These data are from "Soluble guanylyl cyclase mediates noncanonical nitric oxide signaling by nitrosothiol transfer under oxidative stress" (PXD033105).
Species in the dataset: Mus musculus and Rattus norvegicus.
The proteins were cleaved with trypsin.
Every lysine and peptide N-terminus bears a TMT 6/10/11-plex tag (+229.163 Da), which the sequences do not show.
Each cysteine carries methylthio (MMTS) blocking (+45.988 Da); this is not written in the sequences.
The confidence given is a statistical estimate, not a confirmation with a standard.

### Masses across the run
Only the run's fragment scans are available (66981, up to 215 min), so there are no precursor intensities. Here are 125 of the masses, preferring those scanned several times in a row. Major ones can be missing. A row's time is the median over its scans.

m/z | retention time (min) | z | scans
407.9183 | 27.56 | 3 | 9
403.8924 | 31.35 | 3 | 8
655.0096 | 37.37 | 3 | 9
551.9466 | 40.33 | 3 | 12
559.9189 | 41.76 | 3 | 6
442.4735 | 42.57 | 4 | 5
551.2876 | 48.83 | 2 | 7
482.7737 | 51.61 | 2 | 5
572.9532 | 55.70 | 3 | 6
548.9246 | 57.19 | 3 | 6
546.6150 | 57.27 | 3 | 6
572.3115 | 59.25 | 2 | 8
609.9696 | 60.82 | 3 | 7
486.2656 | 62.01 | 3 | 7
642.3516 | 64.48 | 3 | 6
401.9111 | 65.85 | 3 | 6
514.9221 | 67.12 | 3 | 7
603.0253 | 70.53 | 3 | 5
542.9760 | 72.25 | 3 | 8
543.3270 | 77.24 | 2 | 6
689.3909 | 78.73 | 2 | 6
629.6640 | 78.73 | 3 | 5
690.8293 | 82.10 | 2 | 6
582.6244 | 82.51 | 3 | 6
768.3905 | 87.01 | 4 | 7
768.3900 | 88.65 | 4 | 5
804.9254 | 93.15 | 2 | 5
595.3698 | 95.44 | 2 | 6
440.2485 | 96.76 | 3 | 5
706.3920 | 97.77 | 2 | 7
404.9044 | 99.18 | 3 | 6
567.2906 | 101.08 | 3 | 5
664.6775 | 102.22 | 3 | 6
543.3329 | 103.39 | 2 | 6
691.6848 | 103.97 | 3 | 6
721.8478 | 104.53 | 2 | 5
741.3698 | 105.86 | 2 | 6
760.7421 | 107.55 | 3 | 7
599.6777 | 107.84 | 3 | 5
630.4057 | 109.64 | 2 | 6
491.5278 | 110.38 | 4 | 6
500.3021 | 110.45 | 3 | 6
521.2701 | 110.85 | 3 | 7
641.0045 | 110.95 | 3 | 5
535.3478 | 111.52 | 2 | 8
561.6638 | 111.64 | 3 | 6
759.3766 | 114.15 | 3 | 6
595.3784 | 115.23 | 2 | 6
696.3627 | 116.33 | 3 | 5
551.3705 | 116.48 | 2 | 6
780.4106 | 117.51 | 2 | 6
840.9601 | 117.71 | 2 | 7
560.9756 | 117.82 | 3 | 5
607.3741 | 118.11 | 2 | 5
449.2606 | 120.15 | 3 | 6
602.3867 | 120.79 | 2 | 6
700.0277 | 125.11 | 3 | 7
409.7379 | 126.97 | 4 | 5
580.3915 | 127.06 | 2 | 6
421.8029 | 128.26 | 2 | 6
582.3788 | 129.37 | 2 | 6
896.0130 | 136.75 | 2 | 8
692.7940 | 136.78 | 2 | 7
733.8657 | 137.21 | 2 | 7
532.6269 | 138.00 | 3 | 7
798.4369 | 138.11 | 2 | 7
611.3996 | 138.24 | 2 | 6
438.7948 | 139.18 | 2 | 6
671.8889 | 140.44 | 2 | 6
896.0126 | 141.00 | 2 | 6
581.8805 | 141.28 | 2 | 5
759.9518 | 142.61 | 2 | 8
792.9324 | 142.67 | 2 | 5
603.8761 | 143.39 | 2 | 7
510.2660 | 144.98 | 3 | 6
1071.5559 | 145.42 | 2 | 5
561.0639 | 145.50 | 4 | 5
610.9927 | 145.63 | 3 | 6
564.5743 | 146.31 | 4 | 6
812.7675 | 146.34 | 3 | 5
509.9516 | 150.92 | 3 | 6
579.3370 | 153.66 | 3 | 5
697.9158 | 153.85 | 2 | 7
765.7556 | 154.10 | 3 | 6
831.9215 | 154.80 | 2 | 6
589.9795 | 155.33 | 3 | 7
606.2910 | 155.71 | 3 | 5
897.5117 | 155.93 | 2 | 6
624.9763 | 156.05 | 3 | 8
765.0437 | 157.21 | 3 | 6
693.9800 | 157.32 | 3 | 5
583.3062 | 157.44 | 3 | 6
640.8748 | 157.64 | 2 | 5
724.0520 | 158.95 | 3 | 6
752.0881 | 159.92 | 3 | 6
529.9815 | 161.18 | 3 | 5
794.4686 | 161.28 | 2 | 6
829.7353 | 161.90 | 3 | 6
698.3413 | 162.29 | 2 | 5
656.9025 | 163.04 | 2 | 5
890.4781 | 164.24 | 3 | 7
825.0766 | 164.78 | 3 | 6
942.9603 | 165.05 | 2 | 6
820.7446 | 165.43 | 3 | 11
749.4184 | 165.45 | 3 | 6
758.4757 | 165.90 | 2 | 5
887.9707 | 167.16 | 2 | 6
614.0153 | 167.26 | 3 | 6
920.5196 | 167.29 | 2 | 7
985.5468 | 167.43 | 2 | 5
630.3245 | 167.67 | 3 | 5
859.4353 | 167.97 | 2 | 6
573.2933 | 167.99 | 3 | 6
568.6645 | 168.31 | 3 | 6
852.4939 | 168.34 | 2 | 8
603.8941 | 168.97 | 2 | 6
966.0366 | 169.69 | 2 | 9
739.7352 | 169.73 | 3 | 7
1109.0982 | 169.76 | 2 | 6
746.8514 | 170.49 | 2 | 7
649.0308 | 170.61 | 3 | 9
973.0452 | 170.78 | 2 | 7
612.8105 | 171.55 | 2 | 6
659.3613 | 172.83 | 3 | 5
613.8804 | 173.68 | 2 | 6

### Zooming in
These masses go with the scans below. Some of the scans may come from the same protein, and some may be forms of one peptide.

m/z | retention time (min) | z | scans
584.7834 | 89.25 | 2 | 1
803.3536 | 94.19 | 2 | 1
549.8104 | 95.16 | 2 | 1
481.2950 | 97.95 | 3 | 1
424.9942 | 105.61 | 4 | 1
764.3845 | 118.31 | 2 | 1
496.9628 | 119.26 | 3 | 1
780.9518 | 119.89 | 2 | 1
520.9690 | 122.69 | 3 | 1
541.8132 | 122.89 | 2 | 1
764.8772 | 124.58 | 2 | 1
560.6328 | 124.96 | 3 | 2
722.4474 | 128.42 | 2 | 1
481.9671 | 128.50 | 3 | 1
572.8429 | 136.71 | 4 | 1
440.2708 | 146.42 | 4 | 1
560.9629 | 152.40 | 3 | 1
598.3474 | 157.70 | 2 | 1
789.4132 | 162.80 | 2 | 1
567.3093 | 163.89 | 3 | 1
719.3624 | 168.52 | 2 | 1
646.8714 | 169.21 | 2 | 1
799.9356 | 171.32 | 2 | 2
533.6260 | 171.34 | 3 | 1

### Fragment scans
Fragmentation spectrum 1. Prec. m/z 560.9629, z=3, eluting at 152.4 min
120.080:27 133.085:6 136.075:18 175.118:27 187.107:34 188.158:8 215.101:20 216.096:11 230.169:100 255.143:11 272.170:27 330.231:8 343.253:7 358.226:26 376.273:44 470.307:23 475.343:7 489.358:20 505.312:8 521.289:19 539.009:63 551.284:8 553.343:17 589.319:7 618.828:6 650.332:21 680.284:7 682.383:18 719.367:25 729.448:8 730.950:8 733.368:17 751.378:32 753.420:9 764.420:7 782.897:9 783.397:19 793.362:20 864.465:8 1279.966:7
Proposed peptide: QYETLAEM[+15.9949]VVPR
Probability: 99%
Source protein: V-type proton ATPase subunit C 1 (Atp6v1c1, Q5FVI6, Rattus norvegicus)
Assigned peaks:
136.075  immonium Y
175.118  y1
230.169  tag ion
255.143  y2-NH3
272.170  y2
330.231  a1
358.226  b1
470.307  y4
521.289  b2
553.343  y5-CH4SO
650.332  b3
682.383  y6-CH4SO
733.368  b4-H2O
751.378  b4
753.420  y7-CH4SO
864.465  b5

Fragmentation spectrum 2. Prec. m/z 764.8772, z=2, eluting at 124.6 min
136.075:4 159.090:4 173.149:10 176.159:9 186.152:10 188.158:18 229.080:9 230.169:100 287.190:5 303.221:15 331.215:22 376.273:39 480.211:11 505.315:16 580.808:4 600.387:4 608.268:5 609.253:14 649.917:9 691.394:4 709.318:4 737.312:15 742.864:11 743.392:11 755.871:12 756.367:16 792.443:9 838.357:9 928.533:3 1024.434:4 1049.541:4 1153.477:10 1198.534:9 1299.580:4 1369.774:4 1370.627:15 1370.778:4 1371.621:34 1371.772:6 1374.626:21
Proposed peptide: TCQ[+0.9840]QTWEK
Probability: 55%
Runners-up: TCQQ[+0.9840]TWEK [40%]
These differ only in where the modification sits.
Source protein: V-type proton ATPase subunit C 1 (Atp6v1c1, Q5FVI6, Rattus norvegicus)
Assigned peaks for the first candidate:
159.090  immonium W
230.169  tag ion
303.221  a1
331.215  b1
376.273  y1
480.211  b2
505.315  y2
609.253  b3
691.394  y3
709.318  a4
737.312  b4
755.871  parent-H2O^2
756.367  parent-NH3^2
792.443  y4
838.357  b5
1024.434  b6
1049.541  y6
1153.477  b7
1198.534  y7

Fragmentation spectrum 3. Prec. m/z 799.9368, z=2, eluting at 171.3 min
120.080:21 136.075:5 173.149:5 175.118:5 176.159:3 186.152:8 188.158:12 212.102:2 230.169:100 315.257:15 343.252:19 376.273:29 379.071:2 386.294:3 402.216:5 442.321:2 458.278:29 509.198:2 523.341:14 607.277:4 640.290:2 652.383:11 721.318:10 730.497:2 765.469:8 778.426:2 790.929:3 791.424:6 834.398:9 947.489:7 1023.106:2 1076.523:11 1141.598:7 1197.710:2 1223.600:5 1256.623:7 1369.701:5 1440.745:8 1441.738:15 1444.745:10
Proposed peptide: IDCNLLEFK
Probability: 99%
Source protein: V-type proton ATPase subunit C 1 (Atp6v1c1, Q5FVI6, Rattus norvegicus)
Assigned peaks:
120.080  immonium F
230.169  tag ion
315.257  a1
343.252  b1
376.273  y1
379.071  int DCN
458.278  b2
523.341  y2
607.277  b3
652.383  y3
721.318  b4
765.469  y4
790.929  parent-H2O^2
791.424  parent-NH3^2
834.398  b5
947.489  b6
1076.523  b7
1141.598  y7
1223.600  b8
1256.623  y8

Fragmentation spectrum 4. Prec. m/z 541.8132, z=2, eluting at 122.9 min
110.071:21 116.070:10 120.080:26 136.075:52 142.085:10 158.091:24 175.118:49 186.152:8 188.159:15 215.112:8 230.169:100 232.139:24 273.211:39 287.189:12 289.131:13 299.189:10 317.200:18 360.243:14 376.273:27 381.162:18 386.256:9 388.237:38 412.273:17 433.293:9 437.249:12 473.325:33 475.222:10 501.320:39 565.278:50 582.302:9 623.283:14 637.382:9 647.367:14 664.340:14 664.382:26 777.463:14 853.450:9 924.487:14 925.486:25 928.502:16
Proposed peptide: SAIYLMR
Probability: 99%
Source protein: T-cell immunomodulatory protein (Itfg1, Q8R4E1, Rattus norvegicus)
Assigned peaks:
136.075  immonium Y
158.091  y1-NH3
175.118  y1
230.169  tag ion
289.131  y2-NH3
317.200  b1
360.243  a2
388.237  b2
473.325  a3
501.320  b3
565.278  y4-NH3
582.302  y4
664.382  b4
777.463  b5

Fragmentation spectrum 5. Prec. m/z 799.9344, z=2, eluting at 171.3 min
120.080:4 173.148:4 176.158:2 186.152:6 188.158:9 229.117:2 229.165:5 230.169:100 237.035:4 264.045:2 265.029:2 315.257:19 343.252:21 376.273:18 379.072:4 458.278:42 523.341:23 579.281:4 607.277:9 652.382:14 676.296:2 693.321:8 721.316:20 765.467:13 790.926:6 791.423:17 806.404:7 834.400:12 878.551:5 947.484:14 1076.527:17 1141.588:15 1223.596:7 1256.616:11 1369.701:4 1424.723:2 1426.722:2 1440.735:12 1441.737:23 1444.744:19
Same precursor as scan 3 and at about the same time. The peaks in common include scan 3's b7, b8, y1, y2, y3, y4, y7 and y8.
Proposed peptide: IDCNLLEFK
Probability: 99%
Source protein: V-type proton ATPase subunit C 1 (Atp6v1c1, Q5FVI6, Rattus norvegicus)
Assigned peaks:
120.080  immonium F
230.169  tag ion
237.035  int DC-CO
264.045  int CN
265.029  int DC
315.257  a1
343.252  b1
376.273  y1
379.072  int DCN
458.278  b2
523.341  y2
579.281  a3
607.277  b3
652.382  y3
693.321  a4
721.316  b4
765.467  y4
790.926  parent-H2O^2
791.423  parent-NH3^2
806.404  a5
834.400  b5
878.551  y5
947.484  b6
1076.527  b7
1141.588  y7
1223.596  b8
1256.616  y8

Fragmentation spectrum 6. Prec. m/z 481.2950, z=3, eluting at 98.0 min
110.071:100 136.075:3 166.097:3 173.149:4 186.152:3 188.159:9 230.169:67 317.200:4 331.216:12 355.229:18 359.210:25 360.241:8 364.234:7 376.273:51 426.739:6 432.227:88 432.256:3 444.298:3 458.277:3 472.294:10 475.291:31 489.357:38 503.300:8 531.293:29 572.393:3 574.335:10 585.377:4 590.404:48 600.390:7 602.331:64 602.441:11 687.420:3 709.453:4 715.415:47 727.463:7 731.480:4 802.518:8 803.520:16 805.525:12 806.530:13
Proposed peptide: SDVAIHTLK
Probability: 99%
Source protein: T-cell immunomodulatory protein (Itfg1, Q8R4E1, Rattus norvegicus)
Assigned peaks:
110.071  immonium H
230.169  tag ion
317.200  b1
355.229  y4-H2O^2
364.234  y4^2
376.273  y1
426.739  b6^2
432.227  b2
475.291  parent-H2O^3
489.357  y2
503.300  a3
531.293  b3
572.393  y3-H2O
574.335  a4
590.404  y3
602.331  b4
687.420  a5
709.453  y4-H2O
715.415  b5
727.463  y4

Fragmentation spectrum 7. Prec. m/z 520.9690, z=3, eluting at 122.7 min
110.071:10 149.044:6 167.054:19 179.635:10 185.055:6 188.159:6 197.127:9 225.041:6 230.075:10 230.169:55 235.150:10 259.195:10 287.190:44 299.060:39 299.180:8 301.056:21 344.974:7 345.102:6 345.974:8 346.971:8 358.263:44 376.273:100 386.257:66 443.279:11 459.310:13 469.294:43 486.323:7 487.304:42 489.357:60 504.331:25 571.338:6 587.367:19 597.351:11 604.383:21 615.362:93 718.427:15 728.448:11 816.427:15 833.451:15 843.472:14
Proposed peptide: GVTQIDNDLK
Probability: 99%
Source protein: V-type proton ATPase subunit C 1 (Atp6v1c1, Q5FVI6, Rattus norvegicus)
Assigned peaks:
230.075  int DN
230.169  tag ion
259.195  a1
287.190  b1
345.102  int DND
358.263  a2
376.273  y1
386.257  b2
459.310  a3
469.294  b3-H2O
487.304  b3
489.357  y2
587.367  a4
597.351  b4-H2O
604.383  y3
615.362  b4
718.427  y4
728.448  b5
816.427  y5-NH3
833.451  y5
843.472  b6

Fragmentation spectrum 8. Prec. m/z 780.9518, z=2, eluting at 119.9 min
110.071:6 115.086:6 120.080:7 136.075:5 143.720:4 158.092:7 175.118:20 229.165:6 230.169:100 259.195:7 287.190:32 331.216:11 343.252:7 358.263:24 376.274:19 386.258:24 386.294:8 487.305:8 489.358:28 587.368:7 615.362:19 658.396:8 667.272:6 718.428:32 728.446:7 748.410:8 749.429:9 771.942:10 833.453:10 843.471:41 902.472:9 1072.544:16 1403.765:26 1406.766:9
Same neutral mass as scan 7, at another charge, but 3 min earlier. Recurring here: scan 7's b3, b4, b5, b6, y1, y2, y4 and y5.
Proposed peptide: GVTQIDNDLK
Probability: 99%
Source protein: V-type proton ATPase subunit C 1 (Atp6v1c1, Q5FVI6, Rattus norvegicus)
Assigned peaks:
230.169  tag ion
259.195  a1
287.190  b1
358.263  a2
376.274  y1
386.258  b2
487.305  b3
489.358  y2
587.368  a4
615.362  b4
718.428  y4
728.446  b5
771.942  parent-H2O^2
833.453  y5
843.471  b6
1072.544  b8

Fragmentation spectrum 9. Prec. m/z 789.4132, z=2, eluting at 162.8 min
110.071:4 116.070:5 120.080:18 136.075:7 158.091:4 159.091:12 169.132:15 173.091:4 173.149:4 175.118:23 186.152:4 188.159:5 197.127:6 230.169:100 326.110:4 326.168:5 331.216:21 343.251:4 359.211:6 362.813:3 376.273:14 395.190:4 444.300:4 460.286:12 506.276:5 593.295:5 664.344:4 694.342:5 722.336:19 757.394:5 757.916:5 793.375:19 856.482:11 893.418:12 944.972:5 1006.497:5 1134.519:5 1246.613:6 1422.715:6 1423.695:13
Proposed peptide: TLCEAPVESVVR
Probability: 99%
Source protein: Aspartate--tRNA ligase, mitochondrial (Dars2, Q3KRD0, Rattus norvegicus)
Assigned peaks:
158.091  y1-NH3
175.118  y1
230.169  tag ion
326.168  int PVE
331.216  b1
444.300  b2
460.286  y4
593.295  b3
694.342  a4
722.336  b4
793.375  b5
856.482  y8
1134.519  y10

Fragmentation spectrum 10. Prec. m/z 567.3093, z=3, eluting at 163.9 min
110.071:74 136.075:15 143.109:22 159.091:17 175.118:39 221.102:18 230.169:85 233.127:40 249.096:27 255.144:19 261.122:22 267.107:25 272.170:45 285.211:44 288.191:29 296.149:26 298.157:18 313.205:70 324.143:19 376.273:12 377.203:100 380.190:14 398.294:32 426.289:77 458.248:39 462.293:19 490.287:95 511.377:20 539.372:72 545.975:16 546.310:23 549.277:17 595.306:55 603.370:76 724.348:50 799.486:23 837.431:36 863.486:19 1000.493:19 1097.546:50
Proposed peptide: M[+15.9949]LIPYIEHWPR
Probability: 99%
Source protein: Ubiquinone biosynthesis protein COQ9, mitochondrial (Coq9, Q68FT1, Rattus norvegicus)
Assigned peaks:
110.071  immonium H
136.075  immonium Y
159.091  immonium W
175.118  y1
230.169  tag ion
233.127  int PY-CO
249.096  int EH-H2O
255.144  y2-NH3
261.122  int PY
267.107  int EH
272.170  y2
296.149  int HW-CO
298.157  y4^2
324.143  int HW
377.203  b1
380.190  int IEH
426.289  b2-CH4SO
458.248  y3
462.293  a2
490.287  b2
539.372  b3-CH4SO
545.975  parent-CH4SO^3
546.310  parent-CH4SO^3 M+1
549.277  y8^2
595.306  y4
603.370  b3
724.348  y5
799.486  b5-CH4SO
837.431  y6
863.486  b5
1000.493  y7
1097.546  y8

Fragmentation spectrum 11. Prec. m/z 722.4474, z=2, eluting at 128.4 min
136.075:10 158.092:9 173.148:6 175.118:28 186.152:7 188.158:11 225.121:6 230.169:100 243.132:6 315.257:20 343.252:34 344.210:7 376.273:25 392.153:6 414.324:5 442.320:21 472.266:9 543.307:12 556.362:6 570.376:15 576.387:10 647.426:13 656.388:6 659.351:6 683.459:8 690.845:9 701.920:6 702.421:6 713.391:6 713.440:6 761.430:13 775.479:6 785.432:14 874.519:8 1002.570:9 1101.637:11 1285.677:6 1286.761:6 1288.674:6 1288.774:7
Proposed peptide: LVQLGQAEK
Probability: 99%
Source protein: Ubiquinone biosynthesis protein COQ9, mitochondrial (Coq9, Q68FT1, Rattus norvegicus)
Assigned peaks:
230.169  tag ion
315.257  a1
343.252  b1
376.273  y1
414.324  a2
442.320  b2
570.376  b3
683.459  b4
713.440  parent-H2O^2
761.430  y5
874.519  y6
1002.570  y7
1101.637  y8

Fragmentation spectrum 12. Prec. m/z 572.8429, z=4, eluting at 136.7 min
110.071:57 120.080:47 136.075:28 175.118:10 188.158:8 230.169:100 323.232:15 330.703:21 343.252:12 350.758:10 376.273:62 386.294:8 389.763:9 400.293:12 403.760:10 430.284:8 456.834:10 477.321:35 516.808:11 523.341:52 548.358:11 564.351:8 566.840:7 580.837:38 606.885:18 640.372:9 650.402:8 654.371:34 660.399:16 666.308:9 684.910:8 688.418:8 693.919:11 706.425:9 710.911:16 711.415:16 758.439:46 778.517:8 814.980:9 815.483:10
Proposed peptide: LKVIGQDSSEIHFK
Probability: 99%
Source protein: Small ubiquitin-related modifier 1 (Sumo1, Q5I0H3, Rattus norvegicus)
Assigned peaks:
110.071  immonium H
120.080  immonium F
230.169  tag ion
330.703  y3^2
343.252  b1
350.758  b2^2
376.273  y1
400.293  b3^2
456.834  b4^2
523.341  y2
606.885  b7^2
650.402  b8^2
660.399  y3
684.910  b9-H2O^2
693.919  b9^2
758.439  b10^2
814.980  b11^2
815.483  b11^2 M+1

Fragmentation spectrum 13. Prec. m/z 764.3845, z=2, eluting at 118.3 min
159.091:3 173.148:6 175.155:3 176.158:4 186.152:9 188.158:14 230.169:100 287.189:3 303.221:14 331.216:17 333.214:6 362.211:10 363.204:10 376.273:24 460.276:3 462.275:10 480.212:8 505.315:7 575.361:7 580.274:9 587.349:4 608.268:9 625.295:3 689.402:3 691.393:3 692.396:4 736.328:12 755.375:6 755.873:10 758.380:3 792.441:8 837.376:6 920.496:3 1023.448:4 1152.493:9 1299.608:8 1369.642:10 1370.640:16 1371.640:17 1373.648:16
Proposed peptide: TCQQTWEK
Probability: 99%
Source protein: V-type proton ATPase subunit C 1 (Atp6v1c1, Q5FVI6, Rattus norvegicus)
Assigned peaks:
159.091  immonium W
230.169  tag ion
303.221  a1
331.216  b1
376.273  y1
480.212  b2
505.315  y2
580.274  a3
608.268  b3
691.393  y3
736.328  b4
755.375  parent-H2O^2
755.873  parent-NH3^2
792.441  y4
837.376  b5
920.496  y5
1023.448  b6
1152.493  b7

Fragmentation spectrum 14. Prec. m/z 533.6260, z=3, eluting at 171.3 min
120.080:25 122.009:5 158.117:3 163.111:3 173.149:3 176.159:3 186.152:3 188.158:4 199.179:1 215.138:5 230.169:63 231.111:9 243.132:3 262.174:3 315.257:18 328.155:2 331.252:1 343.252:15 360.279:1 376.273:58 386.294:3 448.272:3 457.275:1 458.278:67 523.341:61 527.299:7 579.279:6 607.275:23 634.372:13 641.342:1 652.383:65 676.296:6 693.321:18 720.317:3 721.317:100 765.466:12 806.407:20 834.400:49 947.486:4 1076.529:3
The same neutral mass as scan 5, at another charge and at about the same time. The peaks in common include scan 5's b4, b5, b6, b7, y1, y2, y3 and y4.
Proposed peptide: IDCNLLEFK
Probability: 99%
Source protein: V-type proton ATPase subunit C 1 (Atp6v1c1, Q5FVI6, Rattus norvegicus)
Assigned peaks:
120.080  immonium F
215.138  int LE-CO
230.169  tag ion
243.132  int LE
262.174  y2^2
315.257  a1
343.252  b1
376.273  y1
458.278  b2
523.341  y2
579.279  a3
607.275  b3
634.372  y3-H2O
652.383  y3
693.321  a4
721.317  b4
765.466  y4
806.407  a5
834.400  b5
947.486  b6
1076.529  b7

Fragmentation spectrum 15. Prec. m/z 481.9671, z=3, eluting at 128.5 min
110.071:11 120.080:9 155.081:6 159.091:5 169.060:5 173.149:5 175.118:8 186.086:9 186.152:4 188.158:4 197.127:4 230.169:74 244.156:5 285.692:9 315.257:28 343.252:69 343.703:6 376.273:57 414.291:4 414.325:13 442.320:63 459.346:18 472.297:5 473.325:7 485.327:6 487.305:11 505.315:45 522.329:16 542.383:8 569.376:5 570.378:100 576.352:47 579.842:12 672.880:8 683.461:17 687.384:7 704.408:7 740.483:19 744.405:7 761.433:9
Same neutral mass as scan 11, at another charge and at about the same time. The peaks in common include that scan's b1, b2, b3, b4, y1 and y5.
Proposed peptide: LVQLGQAEK
Probability: 99%
Source protein: Ubiquinone biosynthesis protein COQ9, mitochondrial (Coq9, Q68FT1, Rattus norvegicus)
Assigned peaks:
186.086  int GQ
230.169  tag ion
244.156  y2-H2O^2
315.257  a1
343.252  b1
343.703  y4-H2O^2
376.273  y1
414.325  a2
442.320  b2
487.305  y2-H2O
505.315  y2
542.383  a3
570.378  b3
576.352  y3
683.461  b4
687.384  y4-NH3
704.408  y4
740.483  b5
744.405  y5-NH3
761.433  y5

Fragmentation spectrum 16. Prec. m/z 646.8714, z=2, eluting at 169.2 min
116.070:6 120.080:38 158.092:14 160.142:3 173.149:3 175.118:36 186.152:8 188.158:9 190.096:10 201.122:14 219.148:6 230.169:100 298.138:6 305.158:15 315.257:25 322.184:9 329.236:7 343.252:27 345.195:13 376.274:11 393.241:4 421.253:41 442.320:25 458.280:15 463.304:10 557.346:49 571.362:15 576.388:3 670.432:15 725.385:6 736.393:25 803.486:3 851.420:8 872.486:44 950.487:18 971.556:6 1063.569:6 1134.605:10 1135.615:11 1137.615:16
Proposed peptide: IVDISDVFR
Probability: 99%
Source protein: Aspartate--tRNA ligase, mitochondrial (Dars2, Q3KRD0, Rattus norvegicus)
Assigned peaks:
120.080  immonium F
158.092  y1-NH3
175.118  y1
201.122  int IS
230.169  tag ion
305.158  y2-NH3
315.257  a1
322.184  y2
343.252  b1
421.253  y3
442.320  b2
557.346  b3
670.432  b4
736.393  y6
851.420  y7
872.486  b6
950.487  y8
971.556  b7

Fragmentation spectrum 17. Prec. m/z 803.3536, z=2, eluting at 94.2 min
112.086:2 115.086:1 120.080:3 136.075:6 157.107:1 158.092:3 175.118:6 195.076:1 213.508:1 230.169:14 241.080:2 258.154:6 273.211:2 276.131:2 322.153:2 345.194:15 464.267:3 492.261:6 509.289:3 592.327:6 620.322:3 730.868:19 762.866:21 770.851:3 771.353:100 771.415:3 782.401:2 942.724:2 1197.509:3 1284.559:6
Proposed peptide: DFQYNEEEM[+15.9949]R
Probability: 99%
Source protein: V-type proton ATPase subunit C 1 (Atp6v1c1, Q5FVI6, Rattus norvegicus)
Assigned peaks:
112.086  immonium R-NH3
120.080  immonium F
136.075  immonium Y
157.107  y1-H2O
158.092  y1-NH3
175.118  y1
230.169  tag ion
258.154  y2-CH4SO
322.153  y2
345.194  b1
464.267  a2
492.261  b2
592.327  a3
620.322  b3
771.353  parent-CH4SO^2
1197.509  y9-CH4SO
1284.559  b8

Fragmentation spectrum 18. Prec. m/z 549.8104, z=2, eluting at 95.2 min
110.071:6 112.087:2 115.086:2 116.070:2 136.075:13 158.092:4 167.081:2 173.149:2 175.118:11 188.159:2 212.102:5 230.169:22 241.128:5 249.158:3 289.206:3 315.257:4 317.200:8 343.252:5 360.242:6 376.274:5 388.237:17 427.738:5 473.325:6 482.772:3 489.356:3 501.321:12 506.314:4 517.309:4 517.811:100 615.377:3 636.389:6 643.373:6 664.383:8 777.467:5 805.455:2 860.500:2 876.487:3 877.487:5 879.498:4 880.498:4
Relative to scan 4, the neutral mass is about 15.99 Da heavier. Shared peaks include scan 4's b1, b2, b3, b4, b5 and y1.
Proposed peptide: SAIYLM[+15.9949]R
Probability: 99%
Source protein: T-cell immunomodulatory protein (Itfg1, Q8R4E1, Rattus norvegicus)
Assigned peaks:
112.087  immonium R-NH3
136.075  immonium Y
158.092  y1-NH3
175.118  y1
230.169  tag ion
289.206  a1
317.200  b1
360.242  a2
388.237  b2
473.325  a3
501.321  b3
517.811  parent-CH4SO^2
636.389  a4
664.383  b4
777.467  b5
860.500  b6-CH4SO

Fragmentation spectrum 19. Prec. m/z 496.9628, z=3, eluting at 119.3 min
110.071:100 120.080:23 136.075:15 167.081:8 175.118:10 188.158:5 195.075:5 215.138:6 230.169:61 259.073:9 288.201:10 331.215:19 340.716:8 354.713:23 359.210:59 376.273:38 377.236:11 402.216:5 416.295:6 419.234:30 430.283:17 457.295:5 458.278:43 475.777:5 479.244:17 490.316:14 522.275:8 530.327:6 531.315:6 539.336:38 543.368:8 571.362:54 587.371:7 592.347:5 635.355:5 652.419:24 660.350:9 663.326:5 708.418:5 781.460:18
Proposed peptide: EVLHELYK
Probability: 99%
Source protein: V-type proton ATPase subunit C 1 (Atp6v1c1, Q5FVI6, Rattus norvegicus)
Assigned peaks:
110.071  immonium H
136.075  immonium Y
230.169  tag ion
331.215  a1
354.713  b4^2
359.210  b1
376.273  y1
419.234  b5^2
430.283  a2
458.278  b2
475.777  b6^2
539.336  y2
543.368  a3
571.362  b3
652.419  y3
708.418  b4
781.460  y4

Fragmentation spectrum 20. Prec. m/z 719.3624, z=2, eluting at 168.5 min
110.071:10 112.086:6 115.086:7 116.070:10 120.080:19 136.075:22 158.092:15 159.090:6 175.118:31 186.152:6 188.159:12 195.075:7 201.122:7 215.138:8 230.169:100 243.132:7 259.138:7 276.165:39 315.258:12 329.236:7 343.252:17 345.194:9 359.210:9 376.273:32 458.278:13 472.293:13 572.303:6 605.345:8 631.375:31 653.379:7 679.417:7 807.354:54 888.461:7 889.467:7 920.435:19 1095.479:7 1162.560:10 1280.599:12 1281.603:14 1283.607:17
Proposed peptide: LECADLLETR
Probability: 99%
Source protein: Aspartate--tRNA ligase, mitochondrial (Dars2, Q3KRD0, Rattus norvegicus)
Assigned peaks:
112.086  immonium R-NH3
158.092  y1-NH3
175.118  y1
215.138  int LE-CO
230.169  tag ion
243.132  int LE
259.138  y2-NH3
276.165  y2
315.258  a1
343.252  b1
472.293  b2
631.375  y5
807.354  b5
920.435  b6
1095.479  y9
1162.560  b8

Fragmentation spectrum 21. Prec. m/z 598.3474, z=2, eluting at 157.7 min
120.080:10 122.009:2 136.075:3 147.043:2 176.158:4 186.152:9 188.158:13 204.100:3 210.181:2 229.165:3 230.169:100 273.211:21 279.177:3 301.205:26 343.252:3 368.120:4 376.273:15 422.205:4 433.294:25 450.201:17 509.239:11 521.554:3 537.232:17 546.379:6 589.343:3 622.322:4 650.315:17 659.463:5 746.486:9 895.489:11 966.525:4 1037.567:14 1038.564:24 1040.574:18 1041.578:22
Proposed peptide: ACSLLGK
Probability: 98%
Source protein: Aspartate--tRNA ligase, mitochondrial (Dars2, Q3KRD0, Rattus norvegicus)
Assigned peaks:
230.169  tag ion
273.211  a1
301.205  b1
376.273  y1
422.205  a2
433.294  y2
450.201  b2
509.239  a3
537.232  b3
546.379  y3
589.343  parent-H2O^2
622.322  a4
650.315  b4
659.463  y4
746.486  y5
895.489  y6

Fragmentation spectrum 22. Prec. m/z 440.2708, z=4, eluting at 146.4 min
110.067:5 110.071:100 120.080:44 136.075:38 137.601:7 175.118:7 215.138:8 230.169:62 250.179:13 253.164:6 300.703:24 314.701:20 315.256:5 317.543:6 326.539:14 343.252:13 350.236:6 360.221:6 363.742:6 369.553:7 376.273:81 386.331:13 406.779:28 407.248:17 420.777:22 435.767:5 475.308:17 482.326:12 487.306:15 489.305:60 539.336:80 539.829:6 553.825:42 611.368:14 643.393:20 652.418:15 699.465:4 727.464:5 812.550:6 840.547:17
Against scan 19, this peptide measures about 269.19 Da heavier. Shared peaks include that scan's y1, y2 and y3. Shifted by that mass, divided by the ion's charge: scan 19's b2 to 727.464 (b4 here), b3 to 840.547 (b5 here), b4^2 to 489.305 (b6^2 here), b5^2 to 553.825 (b7^2 here).
Proposed peptide: LREVLHELYK
Probability: 99%
Source protein: V-type proton ATPase subunit C 1 (Atp6v1c1, Q5FVI6, Rattus norvegicus)
Assigned peaks:
110.071  immonium H
136.075  immonium Y
230.169  tag ion
250.179  b2^2
314.701  b3^2
315.256  a1
326.539  b6^3
343.252  b1
369.553  b7^3
376.273  y1
407.248  b8^3
420.777  b5^2
435.767  parent-H2O^4
482.326  b2-NH3
489.305  b6^2
539.336  y2
553.825  b7^2
611.368  b3-NH3
652.418  y3
699.465  a4
727.464  b4
812.550  a5
840.547  b5

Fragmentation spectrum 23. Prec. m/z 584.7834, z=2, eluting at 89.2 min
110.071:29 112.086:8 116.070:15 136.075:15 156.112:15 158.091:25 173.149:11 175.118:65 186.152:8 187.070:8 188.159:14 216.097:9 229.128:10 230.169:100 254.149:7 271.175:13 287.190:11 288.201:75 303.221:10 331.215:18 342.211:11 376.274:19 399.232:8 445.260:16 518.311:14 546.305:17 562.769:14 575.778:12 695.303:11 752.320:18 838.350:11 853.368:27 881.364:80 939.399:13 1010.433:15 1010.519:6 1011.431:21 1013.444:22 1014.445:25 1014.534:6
Proposed peptide: TNTCGELR
Probability: 99%
Source protein: Aspartate--tRNA ligase, mitochondrial (Dars2, Q3KRD0, Rattus norvegicus)
Assigned peaks:
112.086  immonium R-NH3
158.091  y1-NH3
175.118  y1
187.070  int GE
216.097  int NT
230.169  tag ion
271.175  y2-NH3
288.201  y2
303.221  a1
331.215  b1
399.232  y3-H2O
445.260  b2
518.311  a3
546.305  b3
575.778  parent-H2O^2
695.303  b4
752.320  b5
838.350  y7
853.368  a6
881.364  b6

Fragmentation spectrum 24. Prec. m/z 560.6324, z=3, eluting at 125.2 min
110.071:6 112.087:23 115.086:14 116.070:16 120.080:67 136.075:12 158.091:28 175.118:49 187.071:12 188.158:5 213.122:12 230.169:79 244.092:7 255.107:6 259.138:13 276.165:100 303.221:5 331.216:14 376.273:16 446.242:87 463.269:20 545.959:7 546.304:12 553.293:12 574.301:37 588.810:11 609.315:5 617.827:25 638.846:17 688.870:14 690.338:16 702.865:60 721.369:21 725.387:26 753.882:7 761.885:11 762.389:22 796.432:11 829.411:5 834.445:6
Proposed peptide: TDQFLRDAVETR
Probability: 99%
Source protein: Ubiquinone biosynthesis protein COQ9, mitochondrial (Coq9, Q68FT1, Rattus norvegicus)
Assigned peaks:
112.087  immonium R-NH3
120.080  immonium F
158.091  y1-NH3
175.118  y1
187.071  int DA
230.169  tag ion
244.092  int DQ
259.138  y2-NH3
276.165  y2
303.221  a1
331.216  b1
446.242  b2
546.304  a3
553.293  b7^2
574.301  b3
588.810  b8^2
609.315  y10-NH3^2
617.827  y10^2
690.338  y6
702.865  b10^2
721.369  b4
829.411  y7-NH3
834.445  b5

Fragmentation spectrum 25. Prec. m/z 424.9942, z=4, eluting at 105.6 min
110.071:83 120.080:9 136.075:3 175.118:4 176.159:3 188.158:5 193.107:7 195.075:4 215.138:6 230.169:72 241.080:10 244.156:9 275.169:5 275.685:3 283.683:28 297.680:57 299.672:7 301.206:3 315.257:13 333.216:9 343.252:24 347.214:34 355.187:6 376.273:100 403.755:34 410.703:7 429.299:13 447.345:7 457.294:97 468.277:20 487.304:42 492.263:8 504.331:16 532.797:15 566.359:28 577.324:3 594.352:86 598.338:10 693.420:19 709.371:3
Proposed peptide: LNHVLEEEQK
Probability: 99%
Source protein: Ubiquinone biosynthesis protein COQ9, mitochondrial (Coq9, Q68FT1, Rattus norvegicus)
Assigned peaks:
110.071  immonium H
230.169  tag ion
244.156  y2-NH3^2
297.680  b3^2
315.257  a1
343.252  b1
347.214  b4^2
376.273  y1
403.755  b5^2
429.299  a2
457.294  b2
468.277  b6^2
487.304  y2-NH3
504.331  y2
532.797  b7^2
566.359  a3
577.324  b3-NH3
594.352  b3
693.420  b4

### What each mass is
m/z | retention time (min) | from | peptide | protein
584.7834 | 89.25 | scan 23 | TNTCGELR | Dars2
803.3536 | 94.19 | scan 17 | DFQYNEEEM[+15.9949]R | Atp6v1c1
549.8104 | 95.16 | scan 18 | SAIYLM[+15.9949]R | Itfg1
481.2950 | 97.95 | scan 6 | SDVAIHTLK | Itfg1
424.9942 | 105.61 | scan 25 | LNHVLEEEQK | Coq9
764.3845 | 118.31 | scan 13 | TCQQTWEK | Atp6v1c1
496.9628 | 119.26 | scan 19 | EVLHELYK | Atp6v1c1
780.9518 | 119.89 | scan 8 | GVTQIDNDLK | Atp6v1c1
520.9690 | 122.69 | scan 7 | GVTQIDNDLK | Atp6v1c1
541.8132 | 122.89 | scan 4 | SAIYLMR | Itfg1
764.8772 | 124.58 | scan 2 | TCQ[+0.9840]QTWEK (site uncertain) | Atp6v1c1
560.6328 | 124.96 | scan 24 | TDQFLRDAVETR | Coq9
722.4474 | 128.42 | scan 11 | LVQLGQAEK | Coq9
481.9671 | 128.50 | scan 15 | LVQLGQAEK | Coq9
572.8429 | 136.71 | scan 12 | LKVIGQDSSEIHFK | Sumo1
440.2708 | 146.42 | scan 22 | LREVLHELYK | Atp6v1c1
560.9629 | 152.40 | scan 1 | QYETLAEM[+15.9949]VVPR | Atp6v1c1
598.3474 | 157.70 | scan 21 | ACSLLGK | Dars2
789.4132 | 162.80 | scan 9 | TLCEAPVESVVR | Dars2
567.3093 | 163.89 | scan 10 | M[+15.9949]LIPYIEHWPR | Coq9
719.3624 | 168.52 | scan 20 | LECADLLETR | Dars2
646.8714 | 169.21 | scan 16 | IVDISDVFR | Dars2
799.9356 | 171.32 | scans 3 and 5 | IDCNLLEFK | Atp6v1c1
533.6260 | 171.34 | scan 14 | IDCNLLEFK | Atp6v1c1

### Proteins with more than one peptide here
- Scans 1, 2, 3, 5, 7, 8, 13, 14, 17, 19 and 22: 7 peptides of V-type proton ATPase subunit C 1 (Atp6v1c1, Q5FVI6, Rattus norvegicus). These scans cover residues 14-21, 128-137, 200-211, 250-259, 331-340 and 374-382 of its 382 residues.
- Scans 4, 6 and 18: 2 peptides of T-cell immunomodulatory protein (Itfg1, Q8R4E1, Rattus norvegicus). These scans cover residues 286-292 and 420-428 of its 610 residues.
- Scans 9, 16, 20, 21 and 23: 5 peptides of Aspartate--tRNA ligase, mitochondrial (Dars2, Q3KRD0, Rattus norvegicus). These scans cover residues 50-57, 105-116, 340-348, 447-453 and 456-465 of its 652 residues.
- Scans 10, 11, 15, 24 and 25: 4 peptides of Ubiquinone biosynthesis protein COQ9, mitochondrial (Coq9, Q68FT1, Rattus norvegicus). These scans cover residues 151-169, 172-183 and 186-196 of its 312 residues.